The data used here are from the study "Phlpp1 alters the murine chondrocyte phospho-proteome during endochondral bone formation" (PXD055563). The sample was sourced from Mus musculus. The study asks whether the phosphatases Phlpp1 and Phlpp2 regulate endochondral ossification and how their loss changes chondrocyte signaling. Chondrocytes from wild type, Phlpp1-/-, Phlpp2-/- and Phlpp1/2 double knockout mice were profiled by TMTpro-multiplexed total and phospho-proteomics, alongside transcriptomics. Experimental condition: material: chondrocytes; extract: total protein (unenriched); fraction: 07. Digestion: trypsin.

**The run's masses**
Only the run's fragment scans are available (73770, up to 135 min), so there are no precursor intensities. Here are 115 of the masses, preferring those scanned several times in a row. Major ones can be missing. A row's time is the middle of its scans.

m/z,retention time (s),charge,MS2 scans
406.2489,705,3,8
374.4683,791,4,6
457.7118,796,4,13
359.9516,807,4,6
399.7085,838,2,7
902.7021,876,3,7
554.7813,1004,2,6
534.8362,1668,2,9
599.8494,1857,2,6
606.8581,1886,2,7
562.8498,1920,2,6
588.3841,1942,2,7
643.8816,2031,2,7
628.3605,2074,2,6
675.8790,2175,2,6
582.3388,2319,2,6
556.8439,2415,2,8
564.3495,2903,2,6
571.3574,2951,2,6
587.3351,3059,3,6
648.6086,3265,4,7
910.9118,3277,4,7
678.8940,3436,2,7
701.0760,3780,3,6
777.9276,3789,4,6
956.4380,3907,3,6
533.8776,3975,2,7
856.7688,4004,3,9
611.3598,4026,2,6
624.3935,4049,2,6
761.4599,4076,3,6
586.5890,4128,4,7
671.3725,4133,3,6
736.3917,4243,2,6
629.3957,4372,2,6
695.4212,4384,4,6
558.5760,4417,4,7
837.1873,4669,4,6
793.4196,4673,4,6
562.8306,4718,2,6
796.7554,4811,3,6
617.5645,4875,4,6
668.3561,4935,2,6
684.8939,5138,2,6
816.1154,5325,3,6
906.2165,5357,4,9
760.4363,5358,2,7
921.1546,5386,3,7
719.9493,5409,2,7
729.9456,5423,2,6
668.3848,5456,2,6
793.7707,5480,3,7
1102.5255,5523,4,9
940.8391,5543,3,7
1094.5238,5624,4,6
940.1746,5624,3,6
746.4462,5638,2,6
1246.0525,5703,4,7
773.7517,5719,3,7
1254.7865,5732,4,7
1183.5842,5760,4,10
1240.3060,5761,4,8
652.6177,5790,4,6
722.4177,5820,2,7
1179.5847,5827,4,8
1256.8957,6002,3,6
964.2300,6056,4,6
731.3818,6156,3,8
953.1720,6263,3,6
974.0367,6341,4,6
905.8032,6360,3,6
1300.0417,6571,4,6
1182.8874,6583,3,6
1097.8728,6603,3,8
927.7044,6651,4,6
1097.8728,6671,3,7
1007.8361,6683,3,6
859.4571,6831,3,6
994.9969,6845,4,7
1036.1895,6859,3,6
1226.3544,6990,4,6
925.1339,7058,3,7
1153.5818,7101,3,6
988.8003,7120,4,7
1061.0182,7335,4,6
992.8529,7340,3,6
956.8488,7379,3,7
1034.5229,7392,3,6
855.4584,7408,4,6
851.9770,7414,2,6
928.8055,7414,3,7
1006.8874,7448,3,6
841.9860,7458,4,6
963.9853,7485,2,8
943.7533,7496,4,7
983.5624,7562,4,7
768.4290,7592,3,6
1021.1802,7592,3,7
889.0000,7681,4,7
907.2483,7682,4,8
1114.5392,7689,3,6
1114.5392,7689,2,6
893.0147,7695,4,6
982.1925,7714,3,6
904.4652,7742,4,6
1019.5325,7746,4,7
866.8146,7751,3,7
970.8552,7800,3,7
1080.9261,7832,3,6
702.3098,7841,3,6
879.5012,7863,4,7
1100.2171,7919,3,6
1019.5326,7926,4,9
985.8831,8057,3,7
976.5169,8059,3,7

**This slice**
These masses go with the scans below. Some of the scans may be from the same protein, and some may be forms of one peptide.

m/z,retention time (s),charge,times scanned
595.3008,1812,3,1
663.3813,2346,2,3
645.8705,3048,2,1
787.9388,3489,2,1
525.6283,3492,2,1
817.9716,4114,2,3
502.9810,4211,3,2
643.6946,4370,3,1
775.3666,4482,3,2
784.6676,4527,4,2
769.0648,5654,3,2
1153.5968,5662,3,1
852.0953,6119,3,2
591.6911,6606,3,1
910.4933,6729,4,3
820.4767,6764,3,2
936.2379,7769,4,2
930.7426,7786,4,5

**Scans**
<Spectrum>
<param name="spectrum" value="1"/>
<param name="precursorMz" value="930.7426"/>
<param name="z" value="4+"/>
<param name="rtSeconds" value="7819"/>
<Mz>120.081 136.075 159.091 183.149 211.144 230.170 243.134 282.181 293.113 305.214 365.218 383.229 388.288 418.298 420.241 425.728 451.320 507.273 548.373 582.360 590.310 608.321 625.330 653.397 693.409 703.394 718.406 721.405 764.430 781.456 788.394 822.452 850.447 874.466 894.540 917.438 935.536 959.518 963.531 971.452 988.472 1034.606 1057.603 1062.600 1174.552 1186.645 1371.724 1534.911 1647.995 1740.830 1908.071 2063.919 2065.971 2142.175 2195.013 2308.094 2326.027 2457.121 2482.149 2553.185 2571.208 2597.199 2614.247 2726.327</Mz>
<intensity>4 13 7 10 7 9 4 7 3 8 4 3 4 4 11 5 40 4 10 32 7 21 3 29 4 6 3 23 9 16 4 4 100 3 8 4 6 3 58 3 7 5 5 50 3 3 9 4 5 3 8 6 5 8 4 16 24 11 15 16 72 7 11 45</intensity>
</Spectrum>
Identified fragments: 136.075 -> Y immonium; 159.091 -> W immonium; 183.149 -> internal PI-CO; 211.144 -> internal PI; 243.134 -> internal LE; 282.181 -> internal PIA; 293.113 -> internal YE; 305.214 -> intact tag; 383.229 -> internal PIAT; 420.241 -> b(1); 451.320 -> y(1); 507.273 -> b(2); 582.360 -> y(2); 590.310 -> b(3)-H2O; 608.321 -> b(3); 625.330 -> internal PIATQN; 653.397 -> y(3); 693.409 -> a(4); 703.394 -> b(4)-H2O; 721.405 -> b(4); 764.430 -> y(4)-NH3; 781.456 -> y(4); 822.452 -> a(5); 850.447 -> b(5); 894.540 -> y(5); 935.536 -> a(6); 963.531 -> b(6); 1034.606 -> a(7); 1057.603 -> y(6); 1062.600 -> b(7); 1186.645 -> y(7); 1371.724 -> y(9)
Leading candidate: (+304.21)-DSTLELVPIATQNYEAWLGQEYLQAMK(+304.21) [firm]

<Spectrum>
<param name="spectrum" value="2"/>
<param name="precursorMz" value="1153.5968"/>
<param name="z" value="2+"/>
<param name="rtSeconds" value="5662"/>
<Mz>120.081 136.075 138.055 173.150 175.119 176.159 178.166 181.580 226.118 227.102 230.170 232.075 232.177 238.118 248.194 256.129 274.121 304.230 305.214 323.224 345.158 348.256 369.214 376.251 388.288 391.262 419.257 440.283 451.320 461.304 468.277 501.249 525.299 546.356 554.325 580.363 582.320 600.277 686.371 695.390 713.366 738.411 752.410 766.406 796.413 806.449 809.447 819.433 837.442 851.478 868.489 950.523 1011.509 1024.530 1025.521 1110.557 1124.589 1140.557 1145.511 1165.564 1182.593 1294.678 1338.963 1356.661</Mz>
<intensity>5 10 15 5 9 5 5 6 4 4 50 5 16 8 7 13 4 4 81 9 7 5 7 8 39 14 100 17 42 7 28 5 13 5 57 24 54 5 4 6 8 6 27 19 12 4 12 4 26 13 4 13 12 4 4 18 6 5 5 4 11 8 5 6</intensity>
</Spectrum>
Identified fragments: 136.075 -> Y immonium; 232.075 -> internal C(+57.02)A; 238.118 -> internal PSA-H2O; 256.129 -> internal PSA; 274.121 -> internal LC(+57.02); 305.214 -> intact tag; 345.158 -> internal ALC(+57.02); 369.214 -> internal PSAL; 391.262 -> a(1); 419.257 -> b(1); 451.320 -> y(1); 554.325 -> a(2); 580.363 -> y(2); 582.320 -> b(2); 600.277 -> internal PSALC(+57.02)A; 695.390 -> y(3); 738.411 -> a(4); 752.410 -> y(4); 766.406 -> b(4); 809.447 -> a(5); 819.433 -> b(5)-H2O; 837.442 -> b(5); 851.478 -> y(5); 950.523 -> b(6); 1011.509 -> y(6); 1110.557 -> b(7); 1124.589 -> y(7); 1294.678 -> b(9)
Leading candidate: (+304.21)-NYPSALC(+57.02)ALC(+57.02)VGDEK(+304.21) as its M+1 isotope [firm]

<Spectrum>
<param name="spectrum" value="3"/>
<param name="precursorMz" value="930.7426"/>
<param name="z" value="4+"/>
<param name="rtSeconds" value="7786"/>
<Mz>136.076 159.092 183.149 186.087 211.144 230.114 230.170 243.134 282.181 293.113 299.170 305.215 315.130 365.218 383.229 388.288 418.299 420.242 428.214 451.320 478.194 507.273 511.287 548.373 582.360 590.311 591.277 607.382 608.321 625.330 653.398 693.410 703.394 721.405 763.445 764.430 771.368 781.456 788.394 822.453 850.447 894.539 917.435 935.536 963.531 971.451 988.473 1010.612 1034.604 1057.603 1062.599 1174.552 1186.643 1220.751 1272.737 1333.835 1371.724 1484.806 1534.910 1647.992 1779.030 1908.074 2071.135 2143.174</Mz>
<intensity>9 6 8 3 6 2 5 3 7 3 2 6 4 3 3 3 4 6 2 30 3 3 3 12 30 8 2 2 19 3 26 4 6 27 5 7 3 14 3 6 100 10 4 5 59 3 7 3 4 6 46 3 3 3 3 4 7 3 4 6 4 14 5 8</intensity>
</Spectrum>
Same precursor as scan 1. The peaks in common include scan 1's y(1), y(2), y(3), y(4), y(5), y(6), y(7) and y(9).
Identified fragments: 136.076 -> Y immonium; 159.092 -> W immonium; 183.149 -> internal PI-CO; 186.087 -> internal GQ; 211.144 -> internal PI; 230.114 -> internal TQ; 243.134 -> internal LE; 282.181 -> internal PIA; 293.113 -> internal YE; 299.170 -> internal LGQ; 305.215 -> intact tag; 315.130 -> internal GQE; 383.229 -> internal PIAT; 420.242 -> b(1); 428.214 -> internal LGQE; 451.320 -> y(1); 478.194 -> internal NYEA; 507.273 -> b(2); 511.287 -> internal PIATQ; 582.360 -> y(2); 590.311 -> b(3)-H2O; 608.321 -> b(3); 625.330 -> internal PIATQN; 653.398 -> y(3); 693.410 -> a(4); 703.394 -> b(4)-H2O; 721.405 -> b(4); 763.445 -> y(4)-H2O; 764.430 -> y(4)-NH3; 781.456 -> y(4); 822.453 -> a(5); 850.447 -> b(5); 894.539 -> y(5); 935.536 -> a(6); 963.531 -> b(6); 1034.604 -> a(7); 1057.603 -> y(6); 1062.599 -> b(7); 1186.643 -> y(7); 1272.737 -> b(9); 1371.724 -> y(9); 1484.806 -> y(10)
Leading candidate: (+304.21)-DSTLELVPIATQNYEAWLGQEYLQAMK(+304.21) [firm]
Likely interfering peptide: (+304.21)-SGEK(+304.21)PLLGGSLMEYAILSAIAAM(+15.99)NEPK(+304.21) [z=4] - 548.373 -> y(2); 1010.612 -> b(4); 1220.751 -> b(6); 1333.835 -> b(7); 1534.910 -> b(10); 1647.992 -> b(11); 1779.030 -> b(12); 1908.074 -> b(13); 2071.135 -> b(14)

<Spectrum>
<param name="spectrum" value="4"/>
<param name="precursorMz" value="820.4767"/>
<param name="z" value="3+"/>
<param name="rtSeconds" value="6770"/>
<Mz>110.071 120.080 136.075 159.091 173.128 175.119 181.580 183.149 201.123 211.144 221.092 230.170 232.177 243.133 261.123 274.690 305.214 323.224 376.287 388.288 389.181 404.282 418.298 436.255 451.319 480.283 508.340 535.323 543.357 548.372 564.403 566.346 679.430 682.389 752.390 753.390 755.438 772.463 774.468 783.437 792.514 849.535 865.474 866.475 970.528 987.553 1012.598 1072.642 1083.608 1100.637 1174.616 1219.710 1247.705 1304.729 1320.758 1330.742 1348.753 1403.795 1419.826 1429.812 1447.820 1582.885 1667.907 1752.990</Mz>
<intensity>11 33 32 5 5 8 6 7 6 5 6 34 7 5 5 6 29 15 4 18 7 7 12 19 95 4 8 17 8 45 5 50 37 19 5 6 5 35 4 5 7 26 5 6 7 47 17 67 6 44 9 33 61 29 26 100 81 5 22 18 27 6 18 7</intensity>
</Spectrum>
Identified fragments: 120.080 -> F immonium; 136.075 -> Y immonium; 173.128 -> internal TV-CO; 201.123 -> internal TV; 221.092 -> internal YG; 305.214 -> intact tag; 376.287 -> a(1); 404.282 -> b(1); 451.319 -> y(1); 543.357 -> b(2)-NH3; 566.346 -> y(2); 679.430 -> y(3); 755.438 -> b(4)-NH3; 772.463 -> b(4); 792.514 -> y(4); 849.535 -> y(5); 970.528 -> b(6)-NH3; 987.553 -> b(6); 1012.598 -> y(6); 1072.642 -> a(7); 1083.608 -> b(7)-NH3; 1100.637 -> b(7); 1219.710 -> a(8); 1247.705 -> b(8); 1320.758 -> a(9); 1330.742 -> b(9)-H2O; 1348.753 -> b(9); 1419.826 -> a(10); 1429.812 -> b(10)-H2O; 1447.820 -> b(10); 1667.907 -> b(12)
Leading candidate: (+304.21)-VRPDTNIFTVYGLLDK(+304.21) [firm]

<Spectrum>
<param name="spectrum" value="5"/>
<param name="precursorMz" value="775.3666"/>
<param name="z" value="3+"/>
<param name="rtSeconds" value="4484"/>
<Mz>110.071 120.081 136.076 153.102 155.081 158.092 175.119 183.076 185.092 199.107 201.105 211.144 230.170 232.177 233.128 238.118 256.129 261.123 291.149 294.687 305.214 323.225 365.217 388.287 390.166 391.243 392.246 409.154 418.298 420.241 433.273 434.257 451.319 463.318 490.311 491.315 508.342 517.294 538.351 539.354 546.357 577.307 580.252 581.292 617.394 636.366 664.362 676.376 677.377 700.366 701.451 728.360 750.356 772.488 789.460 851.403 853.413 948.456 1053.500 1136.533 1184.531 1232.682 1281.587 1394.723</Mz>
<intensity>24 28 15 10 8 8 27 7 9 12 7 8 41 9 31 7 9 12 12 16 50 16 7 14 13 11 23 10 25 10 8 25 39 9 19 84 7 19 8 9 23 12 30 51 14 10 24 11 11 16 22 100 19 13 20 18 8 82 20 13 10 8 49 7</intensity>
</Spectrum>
Identified fragments: 120.081 -> F immonium; 136.076 -> Y immonium; 158.092 -> y(1)-NH3; 175.119 -> y(1); 238.118 -> internal PTG-H2O; 256.129 -> internal PTG; 305.214 -> intact tag; 390.166 -> internal PYE; 434.257 -> b(1); 517.294 -> b(2)-CH4SO; 580.252 -> y(5); 581.292 -> b(2); 664.362 -> b(3)-CH4SO; 700.366 -> a(3); 728.360 -> b(3); 750.356 -> y(7); 851.403 -> y(8); 948.456 -> y(9); 1136.533 -> y(11)
Leading candidate: (+304.21)-EM(+15.99)FPYEASTPTGISASC(+57.02)R [firm]

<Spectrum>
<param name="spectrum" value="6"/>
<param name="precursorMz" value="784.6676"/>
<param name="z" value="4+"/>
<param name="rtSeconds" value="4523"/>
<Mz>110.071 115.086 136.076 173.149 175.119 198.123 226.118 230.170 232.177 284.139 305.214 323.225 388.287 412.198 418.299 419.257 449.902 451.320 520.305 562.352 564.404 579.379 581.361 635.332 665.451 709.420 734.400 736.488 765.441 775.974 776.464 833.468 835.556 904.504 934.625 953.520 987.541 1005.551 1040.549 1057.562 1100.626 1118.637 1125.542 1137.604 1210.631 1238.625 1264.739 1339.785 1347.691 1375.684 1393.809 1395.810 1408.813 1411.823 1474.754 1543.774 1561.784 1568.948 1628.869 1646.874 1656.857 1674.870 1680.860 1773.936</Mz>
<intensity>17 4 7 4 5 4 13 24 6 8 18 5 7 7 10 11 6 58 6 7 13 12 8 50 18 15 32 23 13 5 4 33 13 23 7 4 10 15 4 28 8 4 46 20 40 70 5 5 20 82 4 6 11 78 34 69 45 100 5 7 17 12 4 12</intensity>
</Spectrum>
Identified fragments: 110.071 -> H immonium; 198.123 -> internal PQ-CO; 226.118 -> internal PQ; 305.214 -> intact tag; 451.320 -> y(1); 562.352 -> y(2)-NH3; 579.379 -> y(2); 765.441 -> y(4); 953.520 -> y(6); 1040.549 -> y(7); 1125.542 -> b(6); 1137.604 -> y(8); 1210.631 -> a(7); 1238.625 -> b(7); 1347.691 -> a(8); 1375.684 -> b(8); 1474.754 -> b(9); 1543.774 -> b(10)-H2O; 1561.784 -> b(10); 1646.874 -> a(11); 1656.857 -> b(11)-H2O; 1674.870 -> b(11); 1773.936 -> b(12)
Leading candidate: (+304.21)-RENFC(+57.02)NIHVSLVPQPSSTGEQK(+304.21) [firm]

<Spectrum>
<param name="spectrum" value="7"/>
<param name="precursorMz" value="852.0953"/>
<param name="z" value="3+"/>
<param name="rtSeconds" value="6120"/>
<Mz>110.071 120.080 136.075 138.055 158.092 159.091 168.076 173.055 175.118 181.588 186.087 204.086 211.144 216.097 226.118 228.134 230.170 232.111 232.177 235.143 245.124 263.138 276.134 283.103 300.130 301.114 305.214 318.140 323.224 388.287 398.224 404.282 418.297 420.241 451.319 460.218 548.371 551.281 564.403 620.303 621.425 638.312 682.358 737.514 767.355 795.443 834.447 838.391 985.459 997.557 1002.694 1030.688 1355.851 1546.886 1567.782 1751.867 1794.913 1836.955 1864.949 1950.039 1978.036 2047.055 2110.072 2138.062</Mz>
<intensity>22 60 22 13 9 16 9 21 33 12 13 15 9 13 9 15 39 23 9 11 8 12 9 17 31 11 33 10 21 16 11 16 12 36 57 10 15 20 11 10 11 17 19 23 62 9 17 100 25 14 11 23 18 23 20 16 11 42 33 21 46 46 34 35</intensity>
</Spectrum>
Identified fragments: 120.080 -> F immonium; 173.055 -> y(2)-NH3; 186.087 -> internal GAG; 300.130 -> y(3)-H2O; 301.114 -> y(3)-NH3; 305.214 -> intact tag; 318.140 -> y(3); 420.241 -> b(1); 551.281 -> b(2); 620.303 -> b(3)-H2O; 638.312 -> b(3); 767.355 -> b(4); 838.391 -> b(5); 985.459 -> b(6); 1567.782 -> b(12); 1751.867 -> b(14); 1836.955 -> a(15); 1864.949 -> b(15); 1950.039 -> a(16); 1978.036 -> b(16); 2110.072 -> a(17); 2138.062 -> b(17)
Leading candidate: (+304.21)-DMSEAFQGAGIRPSLLC(+57.02)VQGN [firm]

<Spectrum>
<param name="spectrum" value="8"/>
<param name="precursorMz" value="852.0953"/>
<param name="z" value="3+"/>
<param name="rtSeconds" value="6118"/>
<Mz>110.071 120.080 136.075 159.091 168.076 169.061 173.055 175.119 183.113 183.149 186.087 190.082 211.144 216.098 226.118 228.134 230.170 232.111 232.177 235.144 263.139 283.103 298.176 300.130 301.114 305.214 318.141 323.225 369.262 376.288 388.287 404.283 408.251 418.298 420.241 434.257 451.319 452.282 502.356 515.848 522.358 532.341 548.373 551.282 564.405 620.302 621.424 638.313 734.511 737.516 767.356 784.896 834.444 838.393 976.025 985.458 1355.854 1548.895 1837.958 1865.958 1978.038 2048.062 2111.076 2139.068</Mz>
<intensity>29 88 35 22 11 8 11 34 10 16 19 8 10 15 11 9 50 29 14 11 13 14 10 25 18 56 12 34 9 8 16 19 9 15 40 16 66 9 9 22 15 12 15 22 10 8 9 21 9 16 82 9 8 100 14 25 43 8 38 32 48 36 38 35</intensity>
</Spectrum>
The same precursor as scan 7 and at about the same time. Recurring here: scan 7's b(1), b(2), b(3), b(4), b(5), b(6), b(16) and y(3).
Identified fragments: 120.080 -> F immonium; 173.055 -> y(2)-NH3; 186.087 -> internal GAG; 190.082 -> y(2); 298.176 -> internal PSL; 300.130 -> y(3)-H2O; 301.114 -> y(3)-NH3; 305.214 -> intact tag; 318.141 -> y(3); 420.241 -> b(1); 551.282 -> b(2); 620.302 -> b(3)-H2O; 638.313 -> b(3); 767.356 -> b(4); 838.393 -> b(5); 985.458 -> b(6); 1978.038 -> b(16)
Leading candidate: (+304.21)-DMSEAFQGAGIRPSLLC(+57.02)VQGN [good]

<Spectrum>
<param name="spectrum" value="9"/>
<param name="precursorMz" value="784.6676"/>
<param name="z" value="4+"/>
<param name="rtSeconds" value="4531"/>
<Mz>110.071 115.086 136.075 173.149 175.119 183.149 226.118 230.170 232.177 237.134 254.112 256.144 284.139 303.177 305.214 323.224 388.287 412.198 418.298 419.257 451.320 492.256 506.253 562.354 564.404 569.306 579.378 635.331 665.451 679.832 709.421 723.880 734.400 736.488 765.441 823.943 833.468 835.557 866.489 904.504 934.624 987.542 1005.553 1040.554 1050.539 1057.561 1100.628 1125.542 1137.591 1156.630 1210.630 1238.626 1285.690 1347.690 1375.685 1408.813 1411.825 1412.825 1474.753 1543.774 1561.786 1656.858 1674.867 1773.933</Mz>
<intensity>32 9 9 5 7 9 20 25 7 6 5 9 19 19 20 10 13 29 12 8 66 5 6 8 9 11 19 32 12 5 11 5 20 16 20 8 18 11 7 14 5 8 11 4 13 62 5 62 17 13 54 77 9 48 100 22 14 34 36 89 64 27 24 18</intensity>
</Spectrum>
Same precursor as scan 6 and at about the same time. The peaks in common include scan 6's b(9), b(10), b(11), b(12), y(1), y(2), y(4) and y(7).
Identified fragments: 110.071 -> H immonium; 226.118 -> internal PQ; 237.134 -> internal HV; 305.214 -> intact tag; 451.320 -> y(1); 492.256 -> b(9)^3; 506.253 -> b(5)^2; 569.306 -> y(8)^2; 579.378 -> y(2); 679.832 -> b(8)-NH3^2; 765.441 -> y(4); 866.489 -> y(5); 1040.554 -> y(7); 1125.542 -> b(6); 1210.630 -> a(7); 1238.626 -> b(7); 1347.690 -> a(8); 1375.685 -> b(8); 1474.753 -> b(9); 1543.774 -> b(10)-H2O; 1561.786 -> b(10); 1656.858 -> b(11)-H2O; 1674.867 -> b(11); 1773.933 -> b(12)
Leading candidate: (+304.21)-RENFC(+57.02)NIHVSLVPQPSSTGEQK(+304.21) [firm]

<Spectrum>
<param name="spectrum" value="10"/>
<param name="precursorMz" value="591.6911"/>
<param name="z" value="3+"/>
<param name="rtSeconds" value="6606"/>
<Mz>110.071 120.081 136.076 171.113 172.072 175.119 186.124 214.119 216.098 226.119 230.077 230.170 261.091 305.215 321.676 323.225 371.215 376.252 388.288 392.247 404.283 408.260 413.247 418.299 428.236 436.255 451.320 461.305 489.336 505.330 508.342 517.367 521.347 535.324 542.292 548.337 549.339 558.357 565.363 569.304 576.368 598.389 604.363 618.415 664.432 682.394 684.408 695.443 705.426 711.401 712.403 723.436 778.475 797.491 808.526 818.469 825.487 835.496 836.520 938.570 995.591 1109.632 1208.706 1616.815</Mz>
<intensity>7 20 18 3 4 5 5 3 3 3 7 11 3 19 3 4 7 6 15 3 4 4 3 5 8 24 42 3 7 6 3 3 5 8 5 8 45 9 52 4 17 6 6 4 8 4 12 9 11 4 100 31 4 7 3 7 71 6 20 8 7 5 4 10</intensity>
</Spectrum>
Identified fragments: 136.076 -> Y immonium; 171.113 -> internal LG; 172.072 -> internal GN; 186.124 -> internal NV-CO; 214.119 -> internal NV; 305.215 -> intact tag; 408.260 -> a(1); 436.255 -> b(1); 451.320 -> y(1); 521.347 -> a(2); 548.337 -> y(2)-NH3; 549.339 -> b(2); 565.363 -> y(2); 664.432 -> y(3); 684.408 -> a(3); 712.403 -> b(3); 778.475 -> y(4); 797.491 -> a(4); 818.469 -> y(5)-NH3; 825.487 -> b(4); 835.496 -> y(5); 938.570 -> b(5); 995.591 -> b(6); 1109.632 -> b(7); 1208.706 -> b(8)
Leading candidate: (+304.21)-MLYLLGNVNK(+304.21) [firm]

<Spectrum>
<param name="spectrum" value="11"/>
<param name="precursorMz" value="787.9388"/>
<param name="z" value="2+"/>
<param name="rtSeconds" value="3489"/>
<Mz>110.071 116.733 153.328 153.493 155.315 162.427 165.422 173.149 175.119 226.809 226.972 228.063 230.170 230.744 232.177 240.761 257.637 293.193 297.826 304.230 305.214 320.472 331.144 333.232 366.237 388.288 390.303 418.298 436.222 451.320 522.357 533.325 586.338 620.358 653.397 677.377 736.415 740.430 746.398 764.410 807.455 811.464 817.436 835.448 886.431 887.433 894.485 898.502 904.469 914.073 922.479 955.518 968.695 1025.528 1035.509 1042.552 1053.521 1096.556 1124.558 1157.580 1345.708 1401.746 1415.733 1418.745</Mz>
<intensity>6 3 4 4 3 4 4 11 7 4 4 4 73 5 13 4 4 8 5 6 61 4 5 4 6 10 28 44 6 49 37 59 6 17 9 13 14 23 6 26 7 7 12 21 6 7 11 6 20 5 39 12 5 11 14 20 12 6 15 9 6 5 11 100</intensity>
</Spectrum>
Identified fragments: 305.214 -> intact tag; 390.303 -> a(1); 418.298 -> b(1); 451.320 -> y(1); 522.357 -> y(2); 533.325 -> b(2); 620.358 -> b(3); 653.397 -> y(3); 677.377 -> b(4); 736.415 -> a(5); 740.430 -> y(4); 746.398 -> b(5)-H2O; 764.410 -> b(5); 807.455 -> a(6); 811.464 -> y(5); 817.436 -> b(6)-H2O; 835.448 -> b(6); 894.485 -> a(7); 898.502 -> y(6); 904.469 -> b(7)-H2O; 922.479 -> b(7); 955.518 -> y(7); 1025.528 -> y(8)-NH3; 1035.509 -> b(8)-H2O; 1042.552 -> y(8); 1053.521 -> b(8); 1096.556 -> a(9); 1124.558 -> b(9); 1157.580 -> y(9)
Leading candidate: (+304.21)-LDSGSASMAK(+304.21) [firm]

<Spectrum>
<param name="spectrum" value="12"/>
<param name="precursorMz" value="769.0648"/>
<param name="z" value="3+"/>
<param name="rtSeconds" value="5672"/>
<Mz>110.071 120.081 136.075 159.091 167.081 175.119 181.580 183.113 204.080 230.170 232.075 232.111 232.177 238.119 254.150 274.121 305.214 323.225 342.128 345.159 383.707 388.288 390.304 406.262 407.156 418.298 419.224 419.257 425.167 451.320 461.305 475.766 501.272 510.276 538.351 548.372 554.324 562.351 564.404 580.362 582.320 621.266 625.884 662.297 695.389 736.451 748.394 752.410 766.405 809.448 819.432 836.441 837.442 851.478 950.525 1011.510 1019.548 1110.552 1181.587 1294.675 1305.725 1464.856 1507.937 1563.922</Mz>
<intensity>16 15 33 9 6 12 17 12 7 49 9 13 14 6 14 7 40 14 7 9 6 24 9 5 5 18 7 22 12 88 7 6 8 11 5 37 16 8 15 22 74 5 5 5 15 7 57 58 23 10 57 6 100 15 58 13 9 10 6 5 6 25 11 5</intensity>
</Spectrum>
Identified fragments: 136.075 -> Y immonium; 204.080 -> internal C(+57.02)A-CO; 232.075 -> internal C(+57.02)A; 274.121 -> internal LC(+57.02); 305.214 -> intact tag; 345.159 -> internal ALC(+57.02); 419.257 -> b(1); 451.320 -> y(1); 554.324 -> a(2); 562.351 -> y(2)-H2O; 580.362 -> y(2); 582.320 -> b(2); 695.389 -> y(3); 748.394 -> b(4)-H2O; 752.410 -> y(4); 766.405 -> b(4); 809.448 -> a(5); 819.432 -> b(5)-H2O; 837.442 -> b(5); 851.478 -> y(5); 950.525 -> b(6); 1011.510 -> y(6); 1110.552 -> b(7); 1181.587 -> b(8); 1294.675 -> b(9)
Leading candidate: (+304.21)-NYPSALC(+57.02)ALC(+57.02)VGDEK(+304.21) [firm]

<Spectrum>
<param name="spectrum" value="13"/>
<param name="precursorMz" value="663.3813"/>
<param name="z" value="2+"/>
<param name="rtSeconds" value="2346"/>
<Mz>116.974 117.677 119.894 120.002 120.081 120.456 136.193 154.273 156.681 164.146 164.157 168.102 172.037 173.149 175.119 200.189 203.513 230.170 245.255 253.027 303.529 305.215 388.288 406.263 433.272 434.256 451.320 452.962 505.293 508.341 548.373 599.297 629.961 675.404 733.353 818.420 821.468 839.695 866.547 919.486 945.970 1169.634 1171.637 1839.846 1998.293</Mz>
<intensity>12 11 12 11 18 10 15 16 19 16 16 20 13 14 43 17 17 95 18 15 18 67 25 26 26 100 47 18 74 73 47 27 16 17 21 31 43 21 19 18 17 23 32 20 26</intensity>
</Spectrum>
Identified fragments: 305.215 -> intact tag; 406.263 -> a(1); 434.256 -> b(1); 451.320 -> y(1); 505.293 -> b(2); 508.341 -> y(2); 818.420 -> b(5); 821.468 -> y(5)
Leading candidate: (+304.21)-EAPTDGK(+304.21) [speculative]

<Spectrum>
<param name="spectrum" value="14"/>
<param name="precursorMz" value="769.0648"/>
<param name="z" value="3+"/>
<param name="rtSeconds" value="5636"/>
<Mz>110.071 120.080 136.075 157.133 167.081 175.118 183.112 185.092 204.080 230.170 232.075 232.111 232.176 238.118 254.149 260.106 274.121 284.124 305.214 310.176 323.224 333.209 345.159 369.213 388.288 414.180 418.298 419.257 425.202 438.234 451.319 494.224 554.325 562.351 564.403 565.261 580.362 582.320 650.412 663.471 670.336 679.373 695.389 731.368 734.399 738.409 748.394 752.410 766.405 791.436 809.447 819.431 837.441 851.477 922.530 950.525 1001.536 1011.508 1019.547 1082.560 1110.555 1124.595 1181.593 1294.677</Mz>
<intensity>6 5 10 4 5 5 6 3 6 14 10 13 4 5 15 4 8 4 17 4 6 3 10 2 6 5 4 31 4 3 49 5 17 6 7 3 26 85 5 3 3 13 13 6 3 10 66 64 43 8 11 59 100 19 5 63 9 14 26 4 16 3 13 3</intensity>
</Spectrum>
Same precursor as scan 12. Recurring here: that scan's b(8), b(9), y(1), y(2), y(3), y(4), y(5) and y(6).
Identified fragments: 136.075 -> Y immonium; 167.081 -> internal PS-H2O; 185.092 -> internal PS; 204.080 -> internal C(+57.02)A-CO; 232.075 -> internal C(+57.02)A; 232.111 -> internal C(+57.02)V-CO; 260.106 -> internal C(+57.02)V; 274.121 -> internal LC(+57.02); 305.214 -> intact tag; 345.159 -> internal ALC(+57.02); 369.213 -> internal PSAL; 419.257 -> b(1); 451.319 -> y(1); 554.325 -> a(2); 562.351 -> y(2)-H2O; 580.362 -> y(2); 582.320 -> b(2); 679.373 -> b(3); 695.389 -> y(3); 734.399 -> y(4)-H2O; 738.409 -> a(4); 748.394 -> b(4)-H2O; 752.410 -> y(4); 766.405 -> b(4); 809.447 -> a(5); 819.431 -> b(5)-H2O; 837.441 -> b(5); 851.477 -> y(5); 922.530 -> a(6); 950.525 -> b(6); 1011.508 -> y(6); 1082.560 -> a(7); 1110.555 -> b(7); 1124.595 -> y(7); 1181.593 -> b(8); 1294.677 -> b(9)
Leading candidate: (+304.21)-NYPSALC(+57.02)ALC(+57.02)VGDEK(+304.21) [firm]

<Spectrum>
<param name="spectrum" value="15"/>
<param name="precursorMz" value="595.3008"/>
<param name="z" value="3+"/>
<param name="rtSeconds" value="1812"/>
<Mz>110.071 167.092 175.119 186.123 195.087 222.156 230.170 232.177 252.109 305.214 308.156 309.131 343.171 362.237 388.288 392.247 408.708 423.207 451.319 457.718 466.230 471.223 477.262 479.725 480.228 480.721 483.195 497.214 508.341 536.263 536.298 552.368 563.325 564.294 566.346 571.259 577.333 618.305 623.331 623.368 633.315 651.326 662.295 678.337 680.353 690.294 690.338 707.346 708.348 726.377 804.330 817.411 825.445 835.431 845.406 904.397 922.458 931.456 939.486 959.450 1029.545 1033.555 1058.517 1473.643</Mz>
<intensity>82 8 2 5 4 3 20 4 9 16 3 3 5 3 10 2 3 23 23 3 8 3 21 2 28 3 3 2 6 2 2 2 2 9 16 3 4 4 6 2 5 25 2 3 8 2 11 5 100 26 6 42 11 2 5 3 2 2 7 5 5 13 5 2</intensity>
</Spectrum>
Identified fragments: 110.071 -> H immonium; 167.092 -> internal GH-CO; 195.087 -> internal GH; 252.109 -> internal HN; 305.214 -> intact tag; 309.131 -> internal GHN; 362.237 -> b(1); 423.207 -> b(6)^2; 451.319 -> y(1); 471.223 -> b(7)-H2O^2; 477.262 -> b(2); 480.228 -> b(7)^2; 536.298 -> a(3); 564.294 -> b(3); 566.346 -> y(2); 623.331 -> a(4); 633.315 -> b(4)-H2O; 651.326 -> b(4); 680.353 -> a(5); 690.338 -> b(5)-H2O; 708.348 -> b(5); 726.377 -> y(3); 817.411 -> a(6); 825.445 -> y(4); 845.406 -> b(6); 922.458 -> y(5)-NH3; 931.456 -> a(7); 939.486 -> y(5); 959.450 -> b(7); 1058.517 -> b(8)
Leading candidate: (+304.21)-GDSSGHNVC(+57.02)DK(+304.21) [firm]

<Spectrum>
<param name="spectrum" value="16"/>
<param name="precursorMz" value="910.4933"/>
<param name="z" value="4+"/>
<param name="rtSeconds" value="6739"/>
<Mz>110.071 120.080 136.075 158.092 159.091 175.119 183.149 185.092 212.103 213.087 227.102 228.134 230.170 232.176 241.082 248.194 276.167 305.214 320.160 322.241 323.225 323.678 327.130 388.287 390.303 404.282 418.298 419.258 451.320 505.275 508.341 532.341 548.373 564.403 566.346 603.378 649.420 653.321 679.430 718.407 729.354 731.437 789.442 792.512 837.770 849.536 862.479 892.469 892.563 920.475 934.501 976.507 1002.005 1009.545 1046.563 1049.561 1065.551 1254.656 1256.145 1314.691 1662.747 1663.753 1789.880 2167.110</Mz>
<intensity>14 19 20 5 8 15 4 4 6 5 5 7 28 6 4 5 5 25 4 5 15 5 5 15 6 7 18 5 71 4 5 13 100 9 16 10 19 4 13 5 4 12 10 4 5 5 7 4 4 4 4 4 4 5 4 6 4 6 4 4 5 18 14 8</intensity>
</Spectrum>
Compared with scan 4, this peptide measures about 1179.54 Da heavier. Recurring here: that scan's y(1), y(2), y(3), y(4) and y(5). Shifted by that mass: scan 4's b(6) to 2167.110 (b(17) here).
Identified fragments: 110.071 -> H immonium; 120.080 -> F immonium; 136.075 -> Y immonium; 305.214 -> intact tag; 320.160 -> internal VYG; 419.258 -> b(1); 451.320 -> y(1); 532.341 -> b(2); 566.346 -> y(2); 603.378 -> b(3); 679.430 -> y(3); 731.437 -> b(4); 792.512 -> y(4); 849.536 -> y(5); 862.479 -> b(5); 976.507 -> b(15)^2; 1046.563 -> b(7); 1254.656 -> b(9); 1256.145 -> b(20)-NH3^2; 2167.110 -> b(17)
Leading candidate: (+304.21)-NLAQMPSHAVMVRPDTNIFTVYGLLDK(+304.21) [firm]

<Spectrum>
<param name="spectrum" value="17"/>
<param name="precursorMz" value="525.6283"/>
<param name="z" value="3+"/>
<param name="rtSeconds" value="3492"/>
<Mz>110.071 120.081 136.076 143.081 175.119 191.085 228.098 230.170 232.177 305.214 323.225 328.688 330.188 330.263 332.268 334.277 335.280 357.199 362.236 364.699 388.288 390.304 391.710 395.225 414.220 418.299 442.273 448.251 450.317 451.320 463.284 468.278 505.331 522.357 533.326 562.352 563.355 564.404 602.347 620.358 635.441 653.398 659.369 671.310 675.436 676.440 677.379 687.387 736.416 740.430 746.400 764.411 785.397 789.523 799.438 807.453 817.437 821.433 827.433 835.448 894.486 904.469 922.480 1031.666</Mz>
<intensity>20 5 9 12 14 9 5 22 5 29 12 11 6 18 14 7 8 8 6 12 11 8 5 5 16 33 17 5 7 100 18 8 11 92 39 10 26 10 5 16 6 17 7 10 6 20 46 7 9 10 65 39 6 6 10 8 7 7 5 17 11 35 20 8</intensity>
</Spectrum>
Same neutral mass as scan 11, at another charge and at about the same time. Shared peaks include scan 11's b(4), b(5), b(6), b(7), y(1), y(2), y(3) and y(4).
Identified fragments: 305.214 -> intact tag; 390.304 -> a(1); 418.299 -> b(1); 451.320 -> y(1); 505.331 -> a(2); 522.357 -> y(2); 533.326 -> b(2); 602.347 -> b(3)-H2O; 620.358 -> b(3); 653.398 -> y(3); 659.369 -> b(4)-H2O; 677.379 -> b(4); 736.416 -> a(5); 740.430 -> y(4); 746.400 -> b(5)-H2O; 764.411 -> b(5); 807.453 -> a(6); 817.437 -> b(6)-H2O; 835.448 -> b(6); 894.486 -> a(7); 904.469 -> b(7)-H2O; 922.480 -> b(7)
Leading candidate: (+304.21)-LDSGSASMAK(+304.21) [firm]

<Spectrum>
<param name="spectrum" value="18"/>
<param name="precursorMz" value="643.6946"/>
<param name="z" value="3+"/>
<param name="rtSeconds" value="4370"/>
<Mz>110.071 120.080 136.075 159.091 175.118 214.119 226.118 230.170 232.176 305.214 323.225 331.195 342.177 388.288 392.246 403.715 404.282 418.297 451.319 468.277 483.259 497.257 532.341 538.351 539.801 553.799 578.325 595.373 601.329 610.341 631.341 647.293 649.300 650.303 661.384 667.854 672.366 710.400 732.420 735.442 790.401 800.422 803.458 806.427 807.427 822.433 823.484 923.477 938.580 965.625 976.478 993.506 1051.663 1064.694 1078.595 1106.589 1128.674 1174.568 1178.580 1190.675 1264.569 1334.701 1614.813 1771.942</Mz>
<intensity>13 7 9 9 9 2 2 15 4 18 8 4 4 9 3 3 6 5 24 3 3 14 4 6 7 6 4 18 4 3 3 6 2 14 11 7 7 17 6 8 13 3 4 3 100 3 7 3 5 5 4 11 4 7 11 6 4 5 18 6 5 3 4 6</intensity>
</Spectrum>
Identified fragments: 159.091 -> W immonium; 305.214 -> intact tag; 451.319 -> y(1); 497.257 -> b(6)^2; 538.351 -> y(2); 553.799 -> b(7)^2; 595.373 -> y(3); 610.341 -> b(8)^2; 667.854 -> b(9)^2; 710.400 -> y(4); 790.401 -> b(5)-NH3; 807.427 -> b(5); 823.484 -> y(5); 976.478 -> b(6)-NH3; 993.506 -> b(6); 1078.595 -> a(7); 1106.589 -> b(7); 1334.701 -> b(9)
Leading candidate: (+304.21)-RSGSDWILN(+0.98)GSK(+304.21) [firm]

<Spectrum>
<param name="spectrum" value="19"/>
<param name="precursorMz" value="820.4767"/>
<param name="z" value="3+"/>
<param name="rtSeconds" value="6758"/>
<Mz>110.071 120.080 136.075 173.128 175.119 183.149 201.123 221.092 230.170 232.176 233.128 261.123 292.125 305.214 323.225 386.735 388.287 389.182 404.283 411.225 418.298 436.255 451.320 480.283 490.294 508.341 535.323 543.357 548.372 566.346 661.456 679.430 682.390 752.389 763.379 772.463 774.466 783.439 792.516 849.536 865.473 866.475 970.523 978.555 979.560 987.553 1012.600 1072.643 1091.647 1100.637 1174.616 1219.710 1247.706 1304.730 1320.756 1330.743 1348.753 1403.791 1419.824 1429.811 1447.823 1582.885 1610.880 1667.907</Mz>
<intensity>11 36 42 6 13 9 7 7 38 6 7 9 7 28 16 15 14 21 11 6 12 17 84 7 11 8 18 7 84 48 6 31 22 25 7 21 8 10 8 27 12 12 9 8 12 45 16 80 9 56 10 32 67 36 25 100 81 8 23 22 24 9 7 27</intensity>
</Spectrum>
Same precursor as scan 4 and at about the same time. Shared peaks include that scan's b(10), b(12), y(1), y(2), y(3), y(4), y(5) and y(6).
Identified fragments: 120.080 -> F immonium; 136.075 -> Y immonium; 173.128 -> internal TV-CO; 201.123 -> internal TV; 221.092 -> internal YG; 305.214 -> intact tag; 386.735 -> b(4)^2; 404.283 -> b(1); 451.320 -> y(1); 543.357 -> b(2)-NH3; 566.346 -> y(2); 679.430 -> y(3); 772.463 -> b(4); 792.516 -> y(4); 849.536 -> y(5); 970.523 -> b(6)-NH3; 987.553 -> b(6); 1012.600 -> y(6); 1072.643 -> a(7); 1100.637 -> b(7); 1219.710 -> a(8); 1247.706 -> b(8); 1320.756 -> a(9); 1330.743 -> b(9)-H2O; 1348.753 -> b(9); 1419.824 -> a(10); 1429.811 -> b(10)-H2O; 1447.823 -> b(10); 1582.885 -> a(11); 1610.880 -> b(11); 1667.907 -> b(12)
Leading candidate: (+304.21)-VRPDTNIFTVYGLLDK(+304.21) [firm]

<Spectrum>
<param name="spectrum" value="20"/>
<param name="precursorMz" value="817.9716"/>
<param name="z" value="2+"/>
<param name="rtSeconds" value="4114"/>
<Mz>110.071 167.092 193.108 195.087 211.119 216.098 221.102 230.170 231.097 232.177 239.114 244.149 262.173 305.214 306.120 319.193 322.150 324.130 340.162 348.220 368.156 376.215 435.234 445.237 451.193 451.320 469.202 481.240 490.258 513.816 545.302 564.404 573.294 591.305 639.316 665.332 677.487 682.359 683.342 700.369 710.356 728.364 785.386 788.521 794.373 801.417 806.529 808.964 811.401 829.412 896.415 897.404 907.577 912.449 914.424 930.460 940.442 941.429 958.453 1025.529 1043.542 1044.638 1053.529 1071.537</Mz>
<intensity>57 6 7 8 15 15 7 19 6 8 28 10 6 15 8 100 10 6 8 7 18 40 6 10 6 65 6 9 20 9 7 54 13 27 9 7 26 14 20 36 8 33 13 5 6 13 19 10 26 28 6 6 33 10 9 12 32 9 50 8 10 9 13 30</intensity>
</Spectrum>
Identified fragments: nothing assigned
Leading candidate: unknown

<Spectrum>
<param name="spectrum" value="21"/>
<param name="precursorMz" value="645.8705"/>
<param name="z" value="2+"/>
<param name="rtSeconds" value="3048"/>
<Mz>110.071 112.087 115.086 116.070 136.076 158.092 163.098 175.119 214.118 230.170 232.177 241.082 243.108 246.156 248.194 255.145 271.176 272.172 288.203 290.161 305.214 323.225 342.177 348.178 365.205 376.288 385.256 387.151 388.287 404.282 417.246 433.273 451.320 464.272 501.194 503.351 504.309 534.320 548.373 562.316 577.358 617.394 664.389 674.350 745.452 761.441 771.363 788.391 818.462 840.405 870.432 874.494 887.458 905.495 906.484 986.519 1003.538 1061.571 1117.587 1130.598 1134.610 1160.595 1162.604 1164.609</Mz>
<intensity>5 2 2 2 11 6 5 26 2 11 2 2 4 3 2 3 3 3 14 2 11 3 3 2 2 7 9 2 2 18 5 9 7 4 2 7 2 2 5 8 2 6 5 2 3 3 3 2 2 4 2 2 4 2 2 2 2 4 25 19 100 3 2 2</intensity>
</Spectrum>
Identified fragments: 112.087 -> R-NH3 immonium; 158.092 -> y(1)-NH3; 175.119 -> y(1); 271.176 -> y(2)-NH3; 288.203 -> y(2); 305.214 -> intact tag; 342.177 -> internal VNQ; 376.288 -> a(1); 387.151 -> internal QEE; 404.282 -> b(1); 417.246 -> y(3); 501.194 -> internal NQEE; 503.351 -> b(2); 617.394 -> b(3); 674.350 -> y(5); 745.452 -> b(4); 771.363 -> y(6)-NH3; 788.391 -> y(6); 870.432 -> y(7)-NH3; 874.494 -> b(5); 887.458 -> y(7); 986.519 -> b(6)-NH3; 1003.538 -> b(6)
Leading candidate: (+304.21)-VVNQEELR [firm]

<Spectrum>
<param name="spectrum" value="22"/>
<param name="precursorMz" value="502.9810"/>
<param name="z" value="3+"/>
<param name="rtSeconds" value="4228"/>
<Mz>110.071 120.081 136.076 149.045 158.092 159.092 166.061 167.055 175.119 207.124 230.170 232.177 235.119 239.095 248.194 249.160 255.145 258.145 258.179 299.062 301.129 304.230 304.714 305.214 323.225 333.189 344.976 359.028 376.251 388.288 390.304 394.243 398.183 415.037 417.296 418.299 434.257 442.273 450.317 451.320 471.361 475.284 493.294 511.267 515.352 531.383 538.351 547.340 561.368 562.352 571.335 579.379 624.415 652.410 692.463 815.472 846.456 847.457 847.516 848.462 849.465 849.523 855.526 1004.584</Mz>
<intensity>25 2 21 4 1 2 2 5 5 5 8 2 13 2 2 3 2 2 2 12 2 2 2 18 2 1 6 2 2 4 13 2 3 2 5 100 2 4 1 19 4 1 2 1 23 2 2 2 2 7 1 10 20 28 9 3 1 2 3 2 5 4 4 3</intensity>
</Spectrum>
Identified fragments: 110.071 -> H immonium; 136.076 -> Y immonium; 207.124 -> internal PH-CO; 235.119 -> internal PH; 301.129 -> internal HY; 305.214 -> intact tag; 390.304 -> a(1); 398.183 -> internal PHY; 418.299 -> b(1); 451.320 -> y(1); 511.267 -> internal PHYL; 515.352 -> b(2); 561.368 -> y(2)-H2O; 562.352 -> y(2)-NH3; 579.379 -> y(2); 624.415 -> a(3); 652.410 -> b(3); 692.463 -> y(3); 815.472 -> b(4); 855.526 -> y(4)
Leading candidate: (+304.21)-LPHYLQK(+304.21) [firm]

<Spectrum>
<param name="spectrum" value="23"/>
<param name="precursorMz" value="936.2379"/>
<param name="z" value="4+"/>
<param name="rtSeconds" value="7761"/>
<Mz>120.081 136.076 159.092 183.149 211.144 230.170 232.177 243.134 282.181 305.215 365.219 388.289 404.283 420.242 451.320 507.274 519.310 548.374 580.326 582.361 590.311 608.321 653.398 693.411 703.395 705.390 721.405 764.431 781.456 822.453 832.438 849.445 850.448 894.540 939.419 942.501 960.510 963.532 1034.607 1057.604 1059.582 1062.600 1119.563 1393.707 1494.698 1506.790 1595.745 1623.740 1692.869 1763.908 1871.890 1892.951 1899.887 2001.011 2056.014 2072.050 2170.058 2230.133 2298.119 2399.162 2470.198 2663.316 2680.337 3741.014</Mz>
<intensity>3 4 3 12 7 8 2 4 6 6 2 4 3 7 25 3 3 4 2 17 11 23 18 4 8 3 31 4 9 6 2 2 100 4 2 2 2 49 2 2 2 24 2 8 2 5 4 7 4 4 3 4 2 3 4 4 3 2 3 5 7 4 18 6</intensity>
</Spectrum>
Relative to scan 1, this peptide measures about 21.98 Da heavier. Recurring here: that scan's b(6), b(7), y(1), y(2), y(3), y(4), y(5) and y(6). Shifted by that mass: that scan's y(9) to 1393.707.
Identified fragments: 136.076 -> Y immonium; 159.092 -> W immonium; 183.149 -> internal PI-CO; 211.144 -> internal PI; 243.134 -> internal LE; 282.181 -> internal PIA; 305.215 -> intact tag; 420.242 -> b(1); 451.320 -> y(1); 507.274 -> b(2); 580.326 -> a(3); 582.361 -> y(2); 590.311 -> b(3)-H2O; 608.321 -> b(3); 653.398 -> y(3); 693.411 -> a(4); 703.395 -> b(4)-H2O; 721.405 -> b(4); 764.431 -> y(4)-NH3; 781.456 -> y(4); 822.453 -> a(5); 832.438 -> b(5)-H2O; 850.448 -> b(5); 894.540 -> y(5); 963.532 -> b(6); 1034.607 -> a(7); 1057.604 -> y(6); 1062.600 -> b(7); 1393.707 -> y(9); 1506.790 -> y(10); 1692.869 -> y(11); 1763.908 -> y(12); 1892.951 -> y(13); 2056.014 -> y(14); 2170.058 -> y(15); 2298.119 -> y(16); 2399.162 -> y(17); 2470.198 -> y(18); 2663.316 -> y(20)-NH3; 2680.337 -> y(20)
Leading candidate: (+304.21)-DSTLELVPIATQNYEAWLGQEYLQAMK(+304.21) + a sodium ion in place of a proton (+21.982 Da) (site open) [good]

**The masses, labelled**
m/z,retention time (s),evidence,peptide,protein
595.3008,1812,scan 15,(+304.21)-GDSSGHNVC(+57.02)DK(+304.21),Meltf
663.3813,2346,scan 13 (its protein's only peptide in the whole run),(+304.21)-EAPTDGK(+304.21) (only a guess),"Bcar1, if the peptide is right (rests on one peptide)"
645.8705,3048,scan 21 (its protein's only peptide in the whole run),(+304.21)-VVNQEELR,Znf830 (rests on one peptide)
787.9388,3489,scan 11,(+304.21)-LDSGSASMAK(+304.21),Acadl
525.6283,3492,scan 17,(+304.21)-LDSGSASMAK(+304.21),Acadl
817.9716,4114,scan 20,unknown,-
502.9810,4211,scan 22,(+304.21)-LPHYLQK(+304.21),Ctps1
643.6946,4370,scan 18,(+304.21)-RSGSDWILN(+0.98)GSK(+304.21),Acadl
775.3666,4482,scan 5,(+304.21)-EM(+15.99)FPYEASTPTGISASC(+57.02)R,Tmpo
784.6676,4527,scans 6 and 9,(+304.21)-RENFC(+57.02)NIHVSLVPQPSSTGEQK(+304.21),Ctps1
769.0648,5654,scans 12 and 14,(+304.21)-NYPSALC(+57.02)ALC(+57.02)VGDEK(+304.21),Meltf
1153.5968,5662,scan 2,(+304.21)-NYPSALC(+57.02)ALC(+57.02)VGDEK(+304.21) as its M+1 isotope,Meltf
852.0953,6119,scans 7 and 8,(+304.21)-DMSEAFQGAGIRPSLLC(+57.02)VQGN,Meltf
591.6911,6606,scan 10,(+304.21)-MLYLLGNVNK(+304.21),Hbs1l
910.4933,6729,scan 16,(+304.21)-NLAQMPSHAVMVRPDTNIFTVYGLLDK(+304.21),Meltf
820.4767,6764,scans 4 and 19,(+304.21)-VRPDTNIFTVYGLLDK(+304.21),Meltf
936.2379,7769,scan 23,"(+304.21)-DSTLELVPIATQNYEAWLGQEYLQAMK(+304.21), carrying a sodium ion in place of a proton (+21.982 Da) at an undetermined site",Meltf
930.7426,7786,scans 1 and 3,(+304.21)-DSTLELVPIATQNYEAWLGQEYLQAMK(+304.21),Meltf

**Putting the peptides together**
- Scans 1, 2, 3, 4, 7, 8, 12, 14, 15, 16, 19 and 23: 6 peptides of Melanotransferrin (Meltf, Q9R0R1). These scans cover residues 38-58, 191-201, 327-353, 526-540 and 618-644 of its 738 residues.
- Scans 6, 9 and 22: 2 peptides of CTP synthase 1 (Ctps1, P70698). These scans cover residues 172-193 and 551-557 of its 591 residues.
- Scans 11, 17 and 18: 2 peptides of Long-chain specific acyl-CoA dehydrogenase, mitochondrial (Acadl, P51174). These scans cover residues 190-201 and 360-369 of its 430 residues.